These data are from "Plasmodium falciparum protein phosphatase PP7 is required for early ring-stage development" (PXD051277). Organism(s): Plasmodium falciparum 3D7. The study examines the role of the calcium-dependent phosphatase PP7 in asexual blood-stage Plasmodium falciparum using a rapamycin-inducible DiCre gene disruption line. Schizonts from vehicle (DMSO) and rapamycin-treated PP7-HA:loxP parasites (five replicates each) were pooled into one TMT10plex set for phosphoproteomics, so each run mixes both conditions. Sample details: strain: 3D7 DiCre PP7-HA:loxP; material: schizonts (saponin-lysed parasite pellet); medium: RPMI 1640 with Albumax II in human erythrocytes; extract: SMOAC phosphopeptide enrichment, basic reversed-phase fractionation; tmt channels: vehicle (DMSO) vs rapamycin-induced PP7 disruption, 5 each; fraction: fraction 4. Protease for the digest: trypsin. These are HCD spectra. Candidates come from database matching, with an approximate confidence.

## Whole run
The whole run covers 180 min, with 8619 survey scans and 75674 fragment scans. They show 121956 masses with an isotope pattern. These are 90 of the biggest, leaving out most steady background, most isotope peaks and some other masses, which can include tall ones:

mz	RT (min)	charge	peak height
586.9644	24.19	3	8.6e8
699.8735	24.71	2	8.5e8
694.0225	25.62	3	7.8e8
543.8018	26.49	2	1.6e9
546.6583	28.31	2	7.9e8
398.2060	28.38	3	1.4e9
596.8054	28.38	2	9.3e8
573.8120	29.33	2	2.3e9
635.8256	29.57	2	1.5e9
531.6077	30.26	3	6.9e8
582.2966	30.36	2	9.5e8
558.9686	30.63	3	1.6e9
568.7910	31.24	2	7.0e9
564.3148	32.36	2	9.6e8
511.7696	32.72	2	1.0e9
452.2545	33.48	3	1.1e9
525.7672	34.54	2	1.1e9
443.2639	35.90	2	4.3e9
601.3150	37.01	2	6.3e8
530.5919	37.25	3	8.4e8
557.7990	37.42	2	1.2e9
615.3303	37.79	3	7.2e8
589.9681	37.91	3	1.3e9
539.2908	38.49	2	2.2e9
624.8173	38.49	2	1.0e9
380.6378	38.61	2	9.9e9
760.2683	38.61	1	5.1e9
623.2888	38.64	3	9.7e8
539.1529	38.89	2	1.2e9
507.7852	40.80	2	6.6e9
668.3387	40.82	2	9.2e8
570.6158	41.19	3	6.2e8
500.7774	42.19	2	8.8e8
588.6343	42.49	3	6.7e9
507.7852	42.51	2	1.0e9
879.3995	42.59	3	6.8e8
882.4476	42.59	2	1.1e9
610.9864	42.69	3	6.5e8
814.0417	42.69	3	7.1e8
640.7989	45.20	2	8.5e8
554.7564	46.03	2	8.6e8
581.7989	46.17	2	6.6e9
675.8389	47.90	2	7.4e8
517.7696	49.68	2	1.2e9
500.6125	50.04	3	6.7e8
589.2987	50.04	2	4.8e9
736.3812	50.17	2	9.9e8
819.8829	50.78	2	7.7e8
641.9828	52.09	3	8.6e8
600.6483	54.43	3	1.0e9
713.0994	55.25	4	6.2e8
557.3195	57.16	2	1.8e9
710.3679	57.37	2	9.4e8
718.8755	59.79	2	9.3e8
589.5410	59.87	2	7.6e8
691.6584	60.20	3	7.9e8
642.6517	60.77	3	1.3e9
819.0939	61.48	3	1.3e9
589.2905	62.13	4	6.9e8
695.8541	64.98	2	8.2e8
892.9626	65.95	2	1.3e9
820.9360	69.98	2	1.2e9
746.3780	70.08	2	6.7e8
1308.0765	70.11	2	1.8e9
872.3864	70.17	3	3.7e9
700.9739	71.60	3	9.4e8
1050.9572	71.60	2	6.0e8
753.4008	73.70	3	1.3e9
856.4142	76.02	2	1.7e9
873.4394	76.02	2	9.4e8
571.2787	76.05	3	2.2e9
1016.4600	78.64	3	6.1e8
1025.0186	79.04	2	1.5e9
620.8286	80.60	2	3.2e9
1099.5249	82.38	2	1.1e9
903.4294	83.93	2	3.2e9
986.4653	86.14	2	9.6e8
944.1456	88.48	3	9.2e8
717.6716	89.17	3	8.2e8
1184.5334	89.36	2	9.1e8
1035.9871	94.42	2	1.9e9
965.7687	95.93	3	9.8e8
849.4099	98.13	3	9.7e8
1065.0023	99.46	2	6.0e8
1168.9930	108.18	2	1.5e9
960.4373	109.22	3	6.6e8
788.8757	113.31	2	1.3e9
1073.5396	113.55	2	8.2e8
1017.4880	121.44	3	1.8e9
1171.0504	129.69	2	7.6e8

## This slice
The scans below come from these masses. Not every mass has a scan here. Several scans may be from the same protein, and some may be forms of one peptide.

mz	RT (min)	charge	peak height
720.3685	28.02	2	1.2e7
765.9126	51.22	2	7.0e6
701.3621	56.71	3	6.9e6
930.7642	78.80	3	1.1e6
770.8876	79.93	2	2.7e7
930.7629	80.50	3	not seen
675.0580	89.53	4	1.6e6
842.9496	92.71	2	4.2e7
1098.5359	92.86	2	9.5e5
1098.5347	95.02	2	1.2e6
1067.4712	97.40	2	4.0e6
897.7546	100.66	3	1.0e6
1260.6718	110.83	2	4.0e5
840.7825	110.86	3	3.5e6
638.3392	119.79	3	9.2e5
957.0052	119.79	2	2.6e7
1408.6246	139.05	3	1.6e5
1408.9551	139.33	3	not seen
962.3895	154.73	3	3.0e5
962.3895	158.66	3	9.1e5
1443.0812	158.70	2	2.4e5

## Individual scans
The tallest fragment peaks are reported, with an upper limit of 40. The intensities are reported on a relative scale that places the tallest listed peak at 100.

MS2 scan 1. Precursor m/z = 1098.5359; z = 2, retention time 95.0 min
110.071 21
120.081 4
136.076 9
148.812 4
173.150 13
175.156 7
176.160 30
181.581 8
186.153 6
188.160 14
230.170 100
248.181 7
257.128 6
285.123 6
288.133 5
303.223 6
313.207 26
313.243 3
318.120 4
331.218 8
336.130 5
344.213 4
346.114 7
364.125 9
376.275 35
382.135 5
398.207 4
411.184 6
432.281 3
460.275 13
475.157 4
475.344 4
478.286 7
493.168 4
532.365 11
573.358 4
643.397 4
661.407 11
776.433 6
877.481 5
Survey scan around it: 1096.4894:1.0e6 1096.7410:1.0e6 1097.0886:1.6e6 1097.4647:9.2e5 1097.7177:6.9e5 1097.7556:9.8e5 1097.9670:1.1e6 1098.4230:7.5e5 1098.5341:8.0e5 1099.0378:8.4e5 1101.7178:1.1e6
Fragment ions:
| m/z | ion |
|---|---|
| 120.081 | immonium F |
| 136.076 | immonium Y |
| 230.170 | tag ion |
| 376.275 | y1 |
| 411.184 | b1 |
| 460.275 | b2-H3PO4 |
| 475.344 | y2 |
| 532.365 | y3 |
| 573.358 | b3-H3PO4 |
| 643.397 | y4-H2O |
| 661.407 | y4 |
| 776.433 | y5 |
| 877.481 | y6 |
Leading candidate: [+229.1629]-T[+79.9663]FLENNQYTDEGVK[+229.1629] (confidence 95%)
Protein: Phosphoethanolamine N-methyltransferase (PMT, Q8IDQ9)

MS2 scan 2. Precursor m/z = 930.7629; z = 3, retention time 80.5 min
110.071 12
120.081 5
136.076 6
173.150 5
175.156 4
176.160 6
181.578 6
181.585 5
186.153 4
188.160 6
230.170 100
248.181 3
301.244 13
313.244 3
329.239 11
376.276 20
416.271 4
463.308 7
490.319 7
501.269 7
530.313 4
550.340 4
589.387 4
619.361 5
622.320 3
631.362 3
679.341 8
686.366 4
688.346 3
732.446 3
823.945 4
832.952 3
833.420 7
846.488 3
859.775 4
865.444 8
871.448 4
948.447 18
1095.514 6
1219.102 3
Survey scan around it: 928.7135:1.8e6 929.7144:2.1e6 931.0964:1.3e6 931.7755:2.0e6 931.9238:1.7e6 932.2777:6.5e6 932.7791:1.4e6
Fragment ions:
| m/z | ion |
|---|---|
| 120.081 | immonium F |
| 230.170 | tag ion |
| 301.244 | a1 |
| 329.239 | b1 |
| 376.276 | y1 |
| 416.271 | b2 |
| 463.308 | y2 |
| 530.313 | b3 |
| 550.340 | y3 |
| 619.361 | y4-H3PO4 |
| 631.362 | b4 |
| 732.446 | y5-H3PO4 |
| 833.420 | b6 |
| 846.488 | y6-H3PO4 |
| 948.447 | b7 |
| 1095.514 | b8 |
Leading candidate: [+229.1629]-VSNTSDDFLSRNNS[+79.9663]NIS[+79.9663]SSK[+229.1629] (confidence 50%); [+229.1629]-VSNTSDDFLS[+79.9663]RNNSNIS[+79.9663]SSK[+229.1629] (confidence 40%)
Protein: Uncharacterized protein (PF3D7_0214800, O96228)

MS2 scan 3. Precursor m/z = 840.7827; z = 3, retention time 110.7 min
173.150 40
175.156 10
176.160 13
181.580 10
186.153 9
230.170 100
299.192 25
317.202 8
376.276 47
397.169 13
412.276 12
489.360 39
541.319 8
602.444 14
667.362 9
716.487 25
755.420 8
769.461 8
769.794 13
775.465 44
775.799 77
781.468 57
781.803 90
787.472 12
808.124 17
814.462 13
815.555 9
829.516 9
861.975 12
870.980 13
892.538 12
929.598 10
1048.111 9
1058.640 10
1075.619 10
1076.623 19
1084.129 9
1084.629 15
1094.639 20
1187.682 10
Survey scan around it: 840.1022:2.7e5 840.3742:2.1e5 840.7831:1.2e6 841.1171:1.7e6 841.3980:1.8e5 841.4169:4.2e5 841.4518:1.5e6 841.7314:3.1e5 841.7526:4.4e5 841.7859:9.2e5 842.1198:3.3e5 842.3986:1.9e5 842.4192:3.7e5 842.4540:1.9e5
Fragment ions:
| m/z | ion |
|---|---|
| 230.170 | tag ion |
| 376.276 | y1 |
| 397.169 | b1 |
| 412.276 | b2-H3PO4 |
| 489.360 | y2 |
| 541.319 | b3-H3PO4 |
| 602.444 | y3 |
| 716.487 | y4 |
| 808.124 | parent-H3PO4^3+ |
| 815.555 | y5 |
| 829.516 | y10^2+ |
| 892.538 | y12-H3PO4^2+ |
| 929.598 | y6 |
| 1058.640 | y7 |
| 1187.682 | y8 |
Leading candidate: [+229.1629]-S[+79.9663]LEGS[+79.9663]LK[+229.1629]EENVNILK[+229.1629] (confidence 99%)
Protein: Uracil-DNA glycosylase (PF3D7_1415000, Q8ILU6)

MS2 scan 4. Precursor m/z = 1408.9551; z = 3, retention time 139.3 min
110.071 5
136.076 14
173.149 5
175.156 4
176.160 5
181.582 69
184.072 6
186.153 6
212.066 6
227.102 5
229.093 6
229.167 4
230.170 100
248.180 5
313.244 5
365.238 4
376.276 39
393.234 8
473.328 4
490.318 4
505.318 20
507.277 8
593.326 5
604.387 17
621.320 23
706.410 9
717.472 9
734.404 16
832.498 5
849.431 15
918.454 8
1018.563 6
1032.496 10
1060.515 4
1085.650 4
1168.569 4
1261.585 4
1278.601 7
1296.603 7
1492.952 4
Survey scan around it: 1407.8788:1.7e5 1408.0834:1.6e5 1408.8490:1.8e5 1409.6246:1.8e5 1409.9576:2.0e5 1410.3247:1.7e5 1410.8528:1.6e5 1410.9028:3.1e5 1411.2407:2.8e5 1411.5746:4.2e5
Fragment ions:
| m/z | ion |
|---|---|
| 136.076 | immonium Y |
| 229.093 | int(NN) |
| 230.170 | tag ion |
| 365.238 | a1 |
| 376.276 | y1 |
| 393.234 | b1 |
| 505.318 | y2 |
| 507.277 | b2 |
| 593.326 | a3 |
| 604.387 | y3 |
| 621.320 | b3 |
| 706.410 | a4 |
| 717.472 | y4 |
| 734.404 | b4 |
| 832.498 | y5 |
| 849.431 | b5 |
| 918.454 | b6-H3PO4 |
| 1018.563 | y7 |
| 1032.496 | b7-H3PO4 |
| 1296.603 | b9-H3PO4 |
Leading candidate: [+229.1629]-YNNIDS[+79.9663]NYTIYNNNNDDDDDYVELDADIVEK[+229.1629] with an M+1 precursor (confidence 45%); [+229.1629]-YNNIDSNYT[+79.9663]IYNNNNDDDDDYVELDADIVEK[+229.1629] with an M+1 precursor (confidence 20%); [+229.1629]-YNNIDSNYTIYNNNNDDDDDY[+79.9663]VELDADIVEK[+229.1629] with an M+1 precursor (confidence 5%); [+229.1629]-YNNIDSNYTIY[+79.9663]NNNNDDDDDYVELDADIVEK[+229.1629] with an M+1 precursor (confidence 5%)
Protein: Uncharacterized protein (PF3D7_1449600, Q8IKX9), if the peptide is right

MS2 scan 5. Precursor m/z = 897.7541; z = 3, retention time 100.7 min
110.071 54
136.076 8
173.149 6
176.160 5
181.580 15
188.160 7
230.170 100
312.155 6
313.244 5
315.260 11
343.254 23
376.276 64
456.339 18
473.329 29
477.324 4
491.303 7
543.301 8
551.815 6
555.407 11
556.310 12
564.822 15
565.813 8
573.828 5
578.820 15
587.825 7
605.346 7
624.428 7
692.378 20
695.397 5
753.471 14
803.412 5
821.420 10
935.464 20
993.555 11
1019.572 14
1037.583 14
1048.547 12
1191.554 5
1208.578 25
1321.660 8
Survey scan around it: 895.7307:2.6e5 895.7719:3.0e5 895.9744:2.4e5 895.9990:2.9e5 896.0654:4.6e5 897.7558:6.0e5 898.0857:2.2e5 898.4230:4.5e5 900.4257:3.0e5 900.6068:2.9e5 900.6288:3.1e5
Fragment ions:
| m/z | ion |
|---|---|
| 110.071 | immonium H |
| 230.170 | tag ion |
| 315.260 | a1 |
| 343.254 | b1 |
| 376.276 | y1 |
| 456.339 | b2 |
| 491.303 | y2 |
| 555.407 | b3 |
| 605.346 | y3 |
| 624.428 | b4-H3PO4 |
| 692.378 | y4 |
| 753.471 | b5-H3PO4 |
| 803.412 | y5-H2O |
| 821.420 | y5 |
| 935.464 | y6 |
| 1048.547 | y7 |
| 1191.554 | y8-NH3 |
| 1208.578 | y8 |
| 1321.660 | y9 |
Leading candidate: [+229.1629]-ILVS[+79.9663]ETS[+79.9663]NHLC[+57.0215]LNESNDK[+229.1629] (confidence 65%); [+229.1629]-ILVS[+79.9663]ET[+79.9663]SNHLC[+57.0215]LNESNDK[+229.1629] (confidence 25%); [+229.1629]-ILVSET[+79.9663]S[+79.9663]NHLC[+57.0215]LNESNDK[+229.1629] (confidence 10%)
Protein: Uncharacterized protein (PF3D7_0214800, O96228)

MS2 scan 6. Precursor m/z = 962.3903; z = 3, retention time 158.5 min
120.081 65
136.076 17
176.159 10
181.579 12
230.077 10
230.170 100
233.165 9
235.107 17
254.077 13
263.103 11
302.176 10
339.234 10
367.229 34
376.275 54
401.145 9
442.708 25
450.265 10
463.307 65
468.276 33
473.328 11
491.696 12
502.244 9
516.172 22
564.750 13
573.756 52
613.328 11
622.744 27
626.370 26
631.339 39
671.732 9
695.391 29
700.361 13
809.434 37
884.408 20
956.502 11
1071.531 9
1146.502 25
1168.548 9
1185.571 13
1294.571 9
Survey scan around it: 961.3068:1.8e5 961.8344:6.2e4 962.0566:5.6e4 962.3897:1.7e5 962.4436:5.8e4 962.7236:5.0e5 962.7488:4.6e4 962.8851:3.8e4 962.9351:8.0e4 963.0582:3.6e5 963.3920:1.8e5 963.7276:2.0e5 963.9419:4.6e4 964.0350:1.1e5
Fragment ions:
| m/z | ion |
|---|---|
| 120.081 | immonium F |
| 136.076 | immonium Y |
| 230.077 | int(ND) |
| 230.170 | tag ion |
| 235.107 | int(DF-CO) |
| 263.103 | int(DF) |
| 339.234 | a1 |
| 367.229 | b1 |
| 376.275 | y1 |
| 450.265 | b2-H2O |
| 463.307 | y2 |
| 468.276 | b2 |
| 491.696 | b6-H3PO4^2+ |
| 613.328 | b3-H2O |
| 622.744 | b8-H3PO4^2+ |
| 626.370 | y3 |
| 631.339 | b3 |
| 671.732 | b8^2+ |
| 695.391 | y4-H3PO4 |
| 700.361 | b4-H3PO4 |
| 809.434 | y5-H3PO4 |
| 956.502 | y6-H3PO4 |
| 1071.531 | y7-H3PO4 |
| 1185.571 | y8-H3PO4 |
Leading candidate: [+229.1629]-HTYS[+79.9663]S[+79.9663]DFDFINDFNS[+79.9663]YSK[+229.1629] (confidence 95%)
Protein: Uncharacterized protein (PF3D7_1449600, Q8IKX9)

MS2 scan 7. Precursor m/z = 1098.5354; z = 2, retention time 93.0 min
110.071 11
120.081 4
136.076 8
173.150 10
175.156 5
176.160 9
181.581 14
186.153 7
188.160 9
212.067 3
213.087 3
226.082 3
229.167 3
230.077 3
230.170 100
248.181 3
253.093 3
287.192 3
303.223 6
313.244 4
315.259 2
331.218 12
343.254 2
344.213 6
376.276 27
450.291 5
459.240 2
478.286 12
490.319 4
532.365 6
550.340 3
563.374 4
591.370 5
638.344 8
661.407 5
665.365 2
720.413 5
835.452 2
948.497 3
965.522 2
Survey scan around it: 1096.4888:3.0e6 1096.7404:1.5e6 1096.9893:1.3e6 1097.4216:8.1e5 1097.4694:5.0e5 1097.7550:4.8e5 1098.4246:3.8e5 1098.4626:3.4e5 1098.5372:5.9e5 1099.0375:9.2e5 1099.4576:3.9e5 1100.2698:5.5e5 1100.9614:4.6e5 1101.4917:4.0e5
Same precursor as scan 1, but 2 min earlier. A modification may sit on another residue here, which would move the fragments between the two sites. Shared peaks include that scan's y1, y3 and y4.
Fragment ions:
| m/z | ion |
|---|---|
| 120.081 | immonium F |
| 136.076 | immonium Y |
| 230.170 | tag ion |
| 303.223 | a1 |
| 331.218 | b1 |
| 376.276 | y1 |
| 450.291 | a2 |
| 478.286 | b2 |
| 532.365 | y3 |
| 563.374 | a3 |
| 591.370 | b3 |
| 661.407 | y4 |
| 720.413 | b4 |
| 948.497 | b6 |
Leading candidate: [+229.1629]-TFLENNQY[+79.9663]TDEGVK[+229.1629] (confidence 60%); [+229.1629]-TFLENNQYT[+79.9663]DEGVK[+229.1629] (confidence 40%)
Protein: Phosphoethanolamine N-methyltransferase (PMT, Q8IDQ9)

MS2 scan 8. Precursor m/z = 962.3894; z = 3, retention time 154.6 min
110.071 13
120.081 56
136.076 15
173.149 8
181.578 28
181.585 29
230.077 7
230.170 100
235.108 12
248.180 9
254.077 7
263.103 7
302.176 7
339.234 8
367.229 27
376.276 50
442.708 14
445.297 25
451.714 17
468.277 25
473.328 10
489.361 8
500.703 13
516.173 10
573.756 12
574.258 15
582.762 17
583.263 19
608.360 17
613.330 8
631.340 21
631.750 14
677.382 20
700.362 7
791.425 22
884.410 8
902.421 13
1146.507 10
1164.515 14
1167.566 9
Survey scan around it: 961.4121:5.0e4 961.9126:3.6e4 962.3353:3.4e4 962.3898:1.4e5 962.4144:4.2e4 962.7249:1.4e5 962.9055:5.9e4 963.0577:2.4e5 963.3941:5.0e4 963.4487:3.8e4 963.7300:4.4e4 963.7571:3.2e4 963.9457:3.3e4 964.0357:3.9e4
Fragment ions:
| m/z | ion |
|---|---|
| 110.071 | immonium H |
| 120.081 | immonium F |
| 136.076 | immonium Y |
| 230.077 | int(ND) |
| 230.170 | tag ion |
| 235.108 | int(DF-CO) |
| 263.103 | int(DF) |
| 339.234 | a1 |
| 367.229 | b1 |
| 376.276 | y1 |
| 445.297 | y2-H3PO4 |
| 451.714 | b6-H3PO4^2+ |
| 468.277 | b2 |
| 500.703 | b6^2+ |
| 582.762 | b8-H3PO4^2+ |
| 583.263 | b8-H3PO4^2+ M+1 |
| 608.360 | y3-H3PO4 |
| 613.330 | b3-H2O |
| 631.340 | b3 |
| 631.750 | b8^2+ |
| 700.362 | b4-H3PO4 |
| 902.421 | b6-H3PO4 |
| 1164.515 | b8-H3PO4 |
Leading candidate: [+229.1629]-HTYS[+79.9663]SDFDFINDFNS[+79.9663]YS[+79.9663]K[+229.1629] (confidence 50%); [+229.1629]-HTYSS[+79.9663]DFDFINDFNS[+79.9663]YS[+79.9663]K[+229.1629] (confidence 45%)
Protein: Uncharacterized protein (PF3D7_1449600, Q8IKX9)

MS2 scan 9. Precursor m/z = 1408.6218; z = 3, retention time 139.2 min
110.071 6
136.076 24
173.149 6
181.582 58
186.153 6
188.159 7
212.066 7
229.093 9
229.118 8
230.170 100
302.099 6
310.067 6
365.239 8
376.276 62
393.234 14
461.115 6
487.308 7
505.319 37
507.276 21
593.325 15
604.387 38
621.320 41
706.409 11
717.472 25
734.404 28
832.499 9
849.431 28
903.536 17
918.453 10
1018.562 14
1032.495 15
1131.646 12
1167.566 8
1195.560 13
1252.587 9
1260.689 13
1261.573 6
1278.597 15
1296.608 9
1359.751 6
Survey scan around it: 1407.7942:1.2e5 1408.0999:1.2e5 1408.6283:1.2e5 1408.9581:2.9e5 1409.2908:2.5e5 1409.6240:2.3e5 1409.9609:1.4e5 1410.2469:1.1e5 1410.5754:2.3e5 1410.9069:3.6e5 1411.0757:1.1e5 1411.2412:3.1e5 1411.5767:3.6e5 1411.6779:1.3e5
Fragment ions:
| m/z | ion |
|---|---|
| 136.076 | immonium Y |
| 229.093 | int(NN) |
| 229.118 | int(ID) |
| 230.170 | tag ion |
| 302.099 | int(DAD) |
| 365.239 | a1 |
| 376.276 | y1 |
| 393.234 | b1 |
| 461.115 | int(DDDD) |
| 487.308 | y2-H2O |
| 505.319 | y2 |
| 507.276 | b2 |
| 593.325 | a3 |
| 604.387 | y3 |
| 621.320 | b3 |
| 706.409 | a4 |
| 717.472 | y4 |
| 734.404 | b4 |
| 832.499 | y5 |
| 849.431 | b5 |
| 903.536 | y6 |
| 918.453 | b6-H3PO4 |
| 1018.562 | y7 |
| 1032.495 | b7-H3PO4 |
| 1131.646 | y8 |
| 1195.560 | b8-H3PO4 |
| 1260.689 | y9 |
| 1296.608 | b9-H3PO4 |
| 1359.751 | y10 |
Leading candidate: [+229.1629]-YNNIDS[+79.9663]NYTIYNNNNDDDDDYVELDADIVEK[+229.1629] (confidence 98%)
Protein: Uncharacterized protein (PF3D7_1449600, Q8IKX9)

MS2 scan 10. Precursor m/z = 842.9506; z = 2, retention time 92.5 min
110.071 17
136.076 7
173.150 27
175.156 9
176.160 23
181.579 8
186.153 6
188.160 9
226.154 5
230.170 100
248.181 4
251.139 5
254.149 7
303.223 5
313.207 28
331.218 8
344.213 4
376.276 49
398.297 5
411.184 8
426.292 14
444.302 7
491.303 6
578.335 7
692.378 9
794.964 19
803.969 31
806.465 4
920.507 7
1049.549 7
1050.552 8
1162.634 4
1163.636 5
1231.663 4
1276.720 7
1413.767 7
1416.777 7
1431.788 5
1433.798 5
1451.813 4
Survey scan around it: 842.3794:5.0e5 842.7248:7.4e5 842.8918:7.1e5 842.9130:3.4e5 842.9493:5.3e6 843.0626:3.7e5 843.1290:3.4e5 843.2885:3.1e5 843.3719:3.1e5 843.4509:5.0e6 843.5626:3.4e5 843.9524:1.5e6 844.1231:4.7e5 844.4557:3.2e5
Fragment ions:
| m/z | ion |
|---|---|
| 230.170 | tag ion |
| 376.276 | y1 |
| 411.184 | b1 |
| 426.292 | b2-H3PO4 |
| 491.303 | y2 |
| 578.335 | y3 |
| 692.378 | y4 |
Leading candidate: [+229.1629]-T[+79.9663]LIENLNSDK[+229.1629] (confidence 99%)
Protein: Phosphoethanolamine N-methyltransferase (PMT, Q8IDQ9)

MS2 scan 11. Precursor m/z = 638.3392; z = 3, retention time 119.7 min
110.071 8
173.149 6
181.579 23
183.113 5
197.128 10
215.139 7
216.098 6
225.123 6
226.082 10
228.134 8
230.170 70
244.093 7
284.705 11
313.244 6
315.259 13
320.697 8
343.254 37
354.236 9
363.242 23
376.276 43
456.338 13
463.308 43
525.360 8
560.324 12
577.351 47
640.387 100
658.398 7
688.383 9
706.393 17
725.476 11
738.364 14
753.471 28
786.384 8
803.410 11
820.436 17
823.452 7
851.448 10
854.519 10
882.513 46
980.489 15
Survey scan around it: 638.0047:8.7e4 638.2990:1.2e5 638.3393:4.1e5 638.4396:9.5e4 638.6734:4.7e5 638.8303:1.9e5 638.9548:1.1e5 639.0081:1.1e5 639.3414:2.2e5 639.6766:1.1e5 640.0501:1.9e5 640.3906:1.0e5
Fragment ions:
| m/z | ion |
|---|---|
| 216.098 | int(NE-CO) |
| 226.082 | int(NE-H2O) |
| 228.134 | int(LN) |
| 230.170 | tag ion |
| 244.093 | int(NE) |
| 315.259 | a1 |
| 343.254 | b1 |
| 376.276 | y1 |
| 456.338 | b2 |
| 463.308 | y2 |
| 525.360 | b3-H3PO4 |
| 560.324 | y3-NH3 |
| 577.351 | y3 |
| 640.387 | b4-H3PO4 |
| 688.383 | y4-H2O |
| 706.393 | y4 |
| 738.364 | b4 |
| 753.471 | b5-H3PO4 |
| 803.410 | y5-NH3 |
| 820.436 | y5 |
| 823.452 | a5 |
| 851.448 | b5 |
| 882.513 | b6-H3PO4 |
| 980.489 | b6 |
Leading candidate: [+229.1629]-ILS[+79.9663]DIELNENSK[+229.1629] (confidence 99%)
Protein: Phosphoethanolamine N-methyltransferase (PMT, Q8IDQ9)

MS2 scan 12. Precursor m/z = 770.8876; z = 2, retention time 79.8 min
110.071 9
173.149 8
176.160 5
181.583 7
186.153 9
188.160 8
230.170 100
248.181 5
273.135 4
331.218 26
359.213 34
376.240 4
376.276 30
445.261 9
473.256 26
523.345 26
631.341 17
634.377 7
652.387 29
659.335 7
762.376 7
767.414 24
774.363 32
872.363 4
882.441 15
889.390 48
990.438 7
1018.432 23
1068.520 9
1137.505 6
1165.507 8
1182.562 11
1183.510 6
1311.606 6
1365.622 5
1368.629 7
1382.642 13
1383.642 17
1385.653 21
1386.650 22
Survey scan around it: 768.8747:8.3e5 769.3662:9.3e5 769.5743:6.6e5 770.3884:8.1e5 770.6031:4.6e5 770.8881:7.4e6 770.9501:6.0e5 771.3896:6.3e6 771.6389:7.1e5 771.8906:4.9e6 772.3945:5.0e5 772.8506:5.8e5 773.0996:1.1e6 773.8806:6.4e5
Fragment ions:
| m/z | ion |
|---|---|
| 230.170 | tag ion |
| 331.218 | a1 |
| 359.213 | b1 |
| 376.276 | y1 |
| 445.261 | a2 |
| 473.256 | b2 |
| 523.345 | y2 |
| 631.341 | a3 |
| 634.377 | y3-H2O |
| 652.387 | y3 |
| 659.335 | b3 |
| 762.376 | parent-NH3^2+ |
| 767.414 | y4 |
| 774.363 | b4 |
| 872.363 | b5-NH3 |
| 882.441 | y5 |
| 889.390 | b5 |
| 990.438 | a6 |
| 1018.432 | b6 |
| 1068.520 | y6 |
| 1137.505 | a7 |
| 1165.507 | b7 |
| 1182.562 | y7 |
Leading candidate: [+229.1629]-ENWDDEFK[+229.1629] (confidence 99%)
Protein: Phosphoethanolamine N-methyltransferase (PMT, Q8IDQ9)

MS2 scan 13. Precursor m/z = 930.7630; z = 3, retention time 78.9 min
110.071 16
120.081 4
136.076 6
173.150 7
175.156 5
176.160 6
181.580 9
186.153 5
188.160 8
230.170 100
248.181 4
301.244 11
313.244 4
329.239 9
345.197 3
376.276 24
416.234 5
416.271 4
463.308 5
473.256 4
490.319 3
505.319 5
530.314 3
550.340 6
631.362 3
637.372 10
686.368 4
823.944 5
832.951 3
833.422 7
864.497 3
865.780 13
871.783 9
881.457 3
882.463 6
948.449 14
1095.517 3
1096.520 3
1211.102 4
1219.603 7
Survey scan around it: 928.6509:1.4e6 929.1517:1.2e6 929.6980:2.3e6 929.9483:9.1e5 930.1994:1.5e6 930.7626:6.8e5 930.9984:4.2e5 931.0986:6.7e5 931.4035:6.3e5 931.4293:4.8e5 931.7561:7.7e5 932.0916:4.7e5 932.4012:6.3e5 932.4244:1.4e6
Fragment ions:
| m/z | ion |
|---|---|
| 120.081 | immonium F |
| 230.170 | tag ion |
| 301.244 | a1 |
| 329.239 | b1 |
| 376.276 | y1 |
| 416.271 | b2 |
| 463.308 | y2 |
| 530.314 | b3 |
| 550.340 | y3 |
| 631.362 | b4 |
| 637.372 | y4 |
| 833.422 | b6 |
| 864.497 | y6 |
| 948.449 | b7 |
| 1095.517 | b8 |
| 1096.520 | b8 M+1 |
Leading candidate: [+229.1629]-VSNTSDDFLS[+79.9663]RNNS[+79.9663]NISSSK[+229.1629] (confidence 98%)
Protein: Uncharacterized protein (PF3D7_0214800, O96228)

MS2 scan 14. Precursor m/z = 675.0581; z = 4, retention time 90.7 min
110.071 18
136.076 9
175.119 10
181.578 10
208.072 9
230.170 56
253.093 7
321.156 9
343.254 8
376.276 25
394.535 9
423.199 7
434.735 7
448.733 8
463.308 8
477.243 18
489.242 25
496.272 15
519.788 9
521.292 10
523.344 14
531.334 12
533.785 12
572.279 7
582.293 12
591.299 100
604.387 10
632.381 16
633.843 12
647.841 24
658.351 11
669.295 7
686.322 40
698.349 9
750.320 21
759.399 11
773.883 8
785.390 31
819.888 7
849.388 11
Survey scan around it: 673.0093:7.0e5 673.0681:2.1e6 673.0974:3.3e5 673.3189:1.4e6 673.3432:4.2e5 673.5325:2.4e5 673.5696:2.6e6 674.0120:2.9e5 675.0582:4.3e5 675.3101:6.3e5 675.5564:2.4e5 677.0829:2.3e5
Fragment ions:
| m/z | ion |
|---|---|
| 110.071 | immonium H |
| 136.076 | immonium Y |
| 175.119 | y1 |
| 230.170 | tag ion |
| 394.535 | b9^3+ |
| 423.199 | int(HGID) |
| 448.733 | b6^2+ |
| 477.243 | b7^2+ |
| 489.242 | y4 |
| 521.292 | b3 |
| 533.785 | b8^2+ |
| 572.279 | y5-CH4SO |
| 582.293 | b9-H2O^2+ |
| 591.299 | b9^2+ |
| 647.841 | b10^2+ |
| 658.351 | b4 |
| 686.322 | y6-CH4SO |
| 750.320 | y6 |
| 759.399 | b5 |
| 785.390 | y7-CH4SO |
| 849.388 | y7 |
Leading candidate: [+229.1629]-YGAHTHGIDIC[+57.0215]S[+79.9663]NIVNM[+15.9949]ANER (confidence 99%)
Protein: Phosphoethanolamine N-methyltransferase (PMT, Q8IDQ9)

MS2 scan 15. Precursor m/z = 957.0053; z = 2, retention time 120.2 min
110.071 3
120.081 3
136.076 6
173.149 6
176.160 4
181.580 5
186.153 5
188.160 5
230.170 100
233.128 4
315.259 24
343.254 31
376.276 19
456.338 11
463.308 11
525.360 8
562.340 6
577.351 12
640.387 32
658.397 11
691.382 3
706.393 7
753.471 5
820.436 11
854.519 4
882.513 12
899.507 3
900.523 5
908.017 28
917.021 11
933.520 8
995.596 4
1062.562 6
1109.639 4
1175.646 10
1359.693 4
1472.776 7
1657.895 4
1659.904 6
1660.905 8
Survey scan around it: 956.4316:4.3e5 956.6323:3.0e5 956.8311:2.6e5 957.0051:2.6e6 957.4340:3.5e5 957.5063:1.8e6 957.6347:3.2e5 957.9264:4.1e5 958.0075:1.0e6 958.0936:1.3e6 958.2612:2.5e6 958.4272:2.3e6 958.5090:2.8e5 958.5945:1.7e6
Same neutral mass as scan 11, in a different charge state. Shared peaks include scan 11's b1, b2, y1, y2, y3, y4 and y5.
Fragment ions:
| m/z | ion |
|---|---|
| 230.170 | tag ion |
| 315.259 | a1 |
| 343.254 | b1 |
| 376.276 | y1 |
| 456.338 | b2 |
| 463.308 | y2 |
| 525.360 | b3-H3PO4 |
| 577.351 | y3 |
| 640.387 | b4-H3PO4 |
| 706.393 | y4 |
| 753.471 | b5-H3PO4 |
| 820.436 | y5 |
| 882.513 | b6-H3PO4 |
| 908.017 | parent-H3PO4^2+ |
| 933.520 | y6 |
| 995.596 | b7-H3PO4 |
| 1062.562 | y7 |
| 1109.639 | b8-H3PO4 |
| 1175.646 | y8 |
| 1359.693 | y10-H3PO4 |
| 1472.776 | y11-H3PO4 |
Leading candidate: [+229.1629]-ILS[+79.9663]DIELNENSK[+229.1629] (confidence 99%)
Protein: Phosphoethanolamine N-methyltransferase (PMT, Q8IDQ9)

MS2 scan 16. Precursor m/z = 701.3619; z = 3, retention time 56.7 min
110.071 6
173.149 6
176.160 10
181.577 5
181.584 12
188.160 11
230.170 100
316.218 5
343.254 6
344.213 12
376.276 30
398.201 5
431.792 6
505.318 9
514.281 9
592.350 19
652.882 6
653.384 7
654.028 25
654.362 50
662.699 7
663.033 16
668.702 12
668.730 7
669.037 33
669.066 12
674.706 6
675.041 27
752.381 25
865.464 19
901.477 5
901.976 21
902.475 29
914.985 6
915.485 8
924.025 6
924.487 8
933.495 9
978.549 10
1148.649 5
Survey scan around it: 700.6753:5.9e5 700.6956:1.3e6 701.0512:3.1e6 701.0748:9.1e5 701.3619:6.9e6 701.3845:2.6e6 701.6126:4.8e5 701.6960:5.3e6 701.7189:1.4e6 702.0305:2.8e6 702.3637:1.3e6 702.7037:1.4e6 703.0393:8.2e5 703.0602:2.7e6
Fragment ions:
| m/z | ion |
|---|---|
| 230.170 | tag ion |
| 316.218 | a1 |
| 344.213 | b1 |
| 376.276 | y1 |
| 505.318 | y2 |
| 514.281 | b3-H3PO4 |
| 592.350 | y3 |
| 652.882 | y9^2+ |
| 653.384 | y9^2+ M+1 |
| 668.702 | parent-H3PO4^3+ |
| 752.381 | y4 |
| 865.464 | y5 |
| 978.549 | y6 |
| 1148.649 | y8 |
Leading candidate: [+229.1629]-NTS[+79.9663]GERAVIIC[+57.0215]SEK[+229.1629] (confidence 65%); [+229.1629]-NT[+79.9663]SGERAVIIC[+57.0215]SEK[+229.1629] (confidence 35%)
Protein: Uncharacterized protein (PF3D7_0214800, O96228)

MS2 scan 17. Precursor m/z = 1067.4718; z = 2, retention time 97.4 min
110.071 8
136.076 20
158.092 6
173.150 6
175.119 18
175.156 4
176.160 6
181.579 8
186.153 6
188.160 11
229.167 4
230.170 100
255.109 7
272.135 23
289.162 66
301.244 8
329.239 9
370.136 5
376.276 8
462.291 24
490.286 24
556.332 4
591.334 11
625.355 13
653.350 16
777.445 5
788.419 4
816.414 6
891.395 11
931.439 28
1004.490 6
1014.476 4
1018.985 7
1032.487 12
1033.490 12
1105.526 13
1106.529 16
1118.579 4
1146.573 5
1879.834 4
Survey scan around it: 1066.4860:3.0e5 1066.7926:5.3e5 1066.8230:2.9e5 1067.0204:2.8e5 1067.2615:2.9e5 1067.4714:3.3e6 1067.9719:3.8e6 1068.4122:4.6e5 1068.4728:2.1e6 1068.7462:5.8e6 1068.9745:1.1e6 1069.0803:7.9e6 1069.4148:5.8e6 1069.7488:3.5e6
Fragment ions:
| m/z | ion |
|---|---|
| 136.076 | immonium Y |
| 158.092 | y1-NH3 |
| 175.119 | y1 |
| 230.170 | tag ion |
| 272.135 | y2-NH3 |
| 289.162 | y2 |
| 462.291 | a2 |
| 490.286 | b2 |
| 625.355 | a3 |
| 653.350 | b3 |
| 788.419 | a4 |
| 816.414 | b4 |
| 891.395 | y8-H3PO4 |
| 931.439 | b5 |
| 1004.490 | a6 |
| 1014.476 | b6-H2O |
| 1032.487 | b6 |
| 1033.490 | b6 M+1 |
| 1105.526 | y10-H3PO4 |
| 1106.529 | y10-H3PO4 M+1 |
Leading candidate: [+229.1629]-PYYYDTLPS[+79.9663]ASYDNR (confidence 55%); [+229.1629]-PYYYDTLPSAS[+79.9663]YDNR (confidence 45%)
Protein: Uncharacterized protein (PF3D7_1449600, Q8IKX9)

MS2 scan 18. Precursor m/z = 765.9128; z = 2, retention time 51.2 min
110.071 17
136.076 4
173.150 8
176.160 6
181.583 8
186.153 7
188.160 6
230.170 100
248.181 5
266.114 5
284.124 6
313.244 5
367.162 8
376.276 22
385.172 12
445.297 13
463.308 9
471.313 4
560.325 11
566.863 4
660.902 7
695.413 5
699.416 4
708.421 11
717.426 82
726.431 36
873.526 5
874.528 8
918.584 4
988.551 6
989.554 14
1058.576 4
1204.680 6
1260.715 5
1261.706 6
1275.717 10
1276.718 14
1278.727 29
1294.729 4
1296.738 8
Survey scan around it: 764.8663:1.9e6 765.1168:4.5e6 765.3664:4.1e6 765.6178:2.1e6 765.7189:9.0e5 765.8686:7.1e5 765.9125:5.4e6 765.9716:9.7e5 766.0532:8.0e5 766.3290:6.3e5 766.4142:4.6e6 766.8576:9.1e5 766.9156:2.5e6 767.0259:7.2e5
Fragment ions:
| m/z | ion |
|---|---|
| 230.170 | tag ion |
| 284.124 | b3-H2O |
| 376.276 | y1 |
| 385.172 | b4-H2O |
| 445.297 | y2-H3PO4 |
| 560.325 | y3-H3PO4 |
| 873.526 | b6 |
| 988.551 | b7 |
Leading candidate: [+42.0106]-ASTTLK[+229.1629]DS[+79.9663]K[+229.1629] (confidence 90%)
Protein: Uncharacterized protein (PF3D7_1449600, Q8IKX9)

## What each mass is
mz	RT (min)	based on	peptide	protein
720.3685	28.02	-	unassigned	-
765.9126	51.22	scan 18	[+42.0106]-ASTTLK[+229.1629]DS[+79.9663]K[+229.1629]	Uncharacterized protein (Q8IKX9)
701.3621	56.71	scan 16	[+229.1629]-NTS[+79.9663]GERAVIIC[+57.0215]SEK[+229.1629] (site uncertain)	Uncharacterized protein (O96228)
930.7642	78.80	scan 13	[+229.1629]-VSNTSDDFLS[+79.9663]RNNS[+79.9663]NISSSK[+229.1629]	Uncharacterized protein (O96228)
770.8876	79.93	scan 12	[+229.1629]-ENWDDEFK[+229.1629]	PMT
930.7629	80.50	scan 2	[+229.1629]-VSNTSDDFLSRNNS[+79.9663]NIS[+79.9663]SSK[+229.1629] (site uncertain)	Uncharacterized protein (O96228)
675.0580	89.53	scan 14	[+229.1629]-YGAHTHGIDIC[+57.0215]S[+79.9663]NIVNM[+15.9949]ANER	PMT
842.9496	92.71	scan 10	[+229.1629]-T[+79.9663]LIENLNSDK[+229.1629]	PMT
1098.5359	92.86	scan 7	[+229.1629]-TFLENNQY[+79.9663]TDEGVK[+229.1629] (site uncertain)	PMT
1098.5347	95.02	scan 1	[+229.1629]-T[+79.9663]FLENNQYTDEGVK[+229.1629]	PMT
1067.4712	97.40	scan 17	[+229.1629]-PYYYDTLPS[+79.9663]ASYDNR (site uncertain)	Uncharacterized protein (Q8IKX9)
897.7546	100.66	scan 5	[+229.1629]-ILVS[+79.9663]ETS[+79.9663]NHLC[+57.0215]LNESNDK[+229.1629] (site uncertain)	Uncharacterized protein (O96228)
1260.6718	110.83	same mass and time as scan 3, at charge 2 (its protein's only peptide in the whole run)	[+229.1629]-S[+79.9663]LEGS[+79.9663]LK[+229.1629]EENVNILK[+229.1629]	Uracil-DNA glycosylase (Q8ILU6) (rests on one peptide)
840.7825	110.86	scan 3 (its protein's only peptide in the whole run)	[+229.1629]-S[+79.9663]LEGS[+79.9663]LK[+229.1629]EENVNILK[+229.1629]	Uracil-DNA glycosylase (Q8ILU6) (rests on one peptide)
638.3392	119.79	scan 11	[+229.1629]-ILS[+79.9663]DIELNENSK[+229.1629]	PMT
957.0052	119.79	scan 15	[+229.1629]-ILS[+79.9663]DIELNENSK[+229.1629]	PMT
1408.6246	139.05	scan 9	[+229.1629]-YNNIDS[+79.9663]NYTIYNNNNDDDDDYVELDADIVEK[+229.1629]	Uncharacterized protein (Q8IKX9)
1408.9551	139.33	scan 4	[+229.1629]-YNNIDS[+79.9663]NYTIYNNNNDDDDDYVELDADIVEK[+229.1629] with an M+1 precursor (only a guess)	Uncharacterized protein (Q8IKX9), if the peptide is right
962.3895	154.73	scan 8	[+229.1629]-HTYS[+79.9663]SDFDFINDFNS[+79.9663]YS[+79.9663]K[+229.1629] (site uncertain)	Uncharacterized protein (Q8IKX9)
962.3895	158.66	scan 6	[+229.1629]-HTYS[+79.9663]S[+79.9663]DFDFINDFNS[+79.9663]YSK[+229.1629]	Uncharacterized protein (Q8IKX9)
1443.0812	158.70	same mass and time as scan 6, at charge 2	[+229.1629]-HTYS[+79.9663]S[+79.9663]DFDFINDFNS[+79.9663]YSK[+229.1629]	Uncharacterized protein (Q8IKX9)

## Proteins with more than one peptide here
- Scans 1, 7, 10, 11, 12, 14 and 15: 5 peptides of Phosphoethanolamine N-methyltransferase (PMT, Q8IDQ9). These scans cover residues 2-25, 47-58, 77-97 and 166-173 of its 266 residues.
- Scans 2, 5, 13 and 16: 3 peptides of Uncharacterized protein (PF3D7_0214800, O96228). These scans cover residues 675-712 and 1052-1065 of its 1371 residues.
- Scans 6, 8, 9, 17 and 18: 4 peptides of Uncharacterized protein (PF3D7_1449600, Q8IKX9). These scans cover residues 2-10, 206-236, 367-381 and 473-490 of its 504 residues. Scan 4 may belong here too.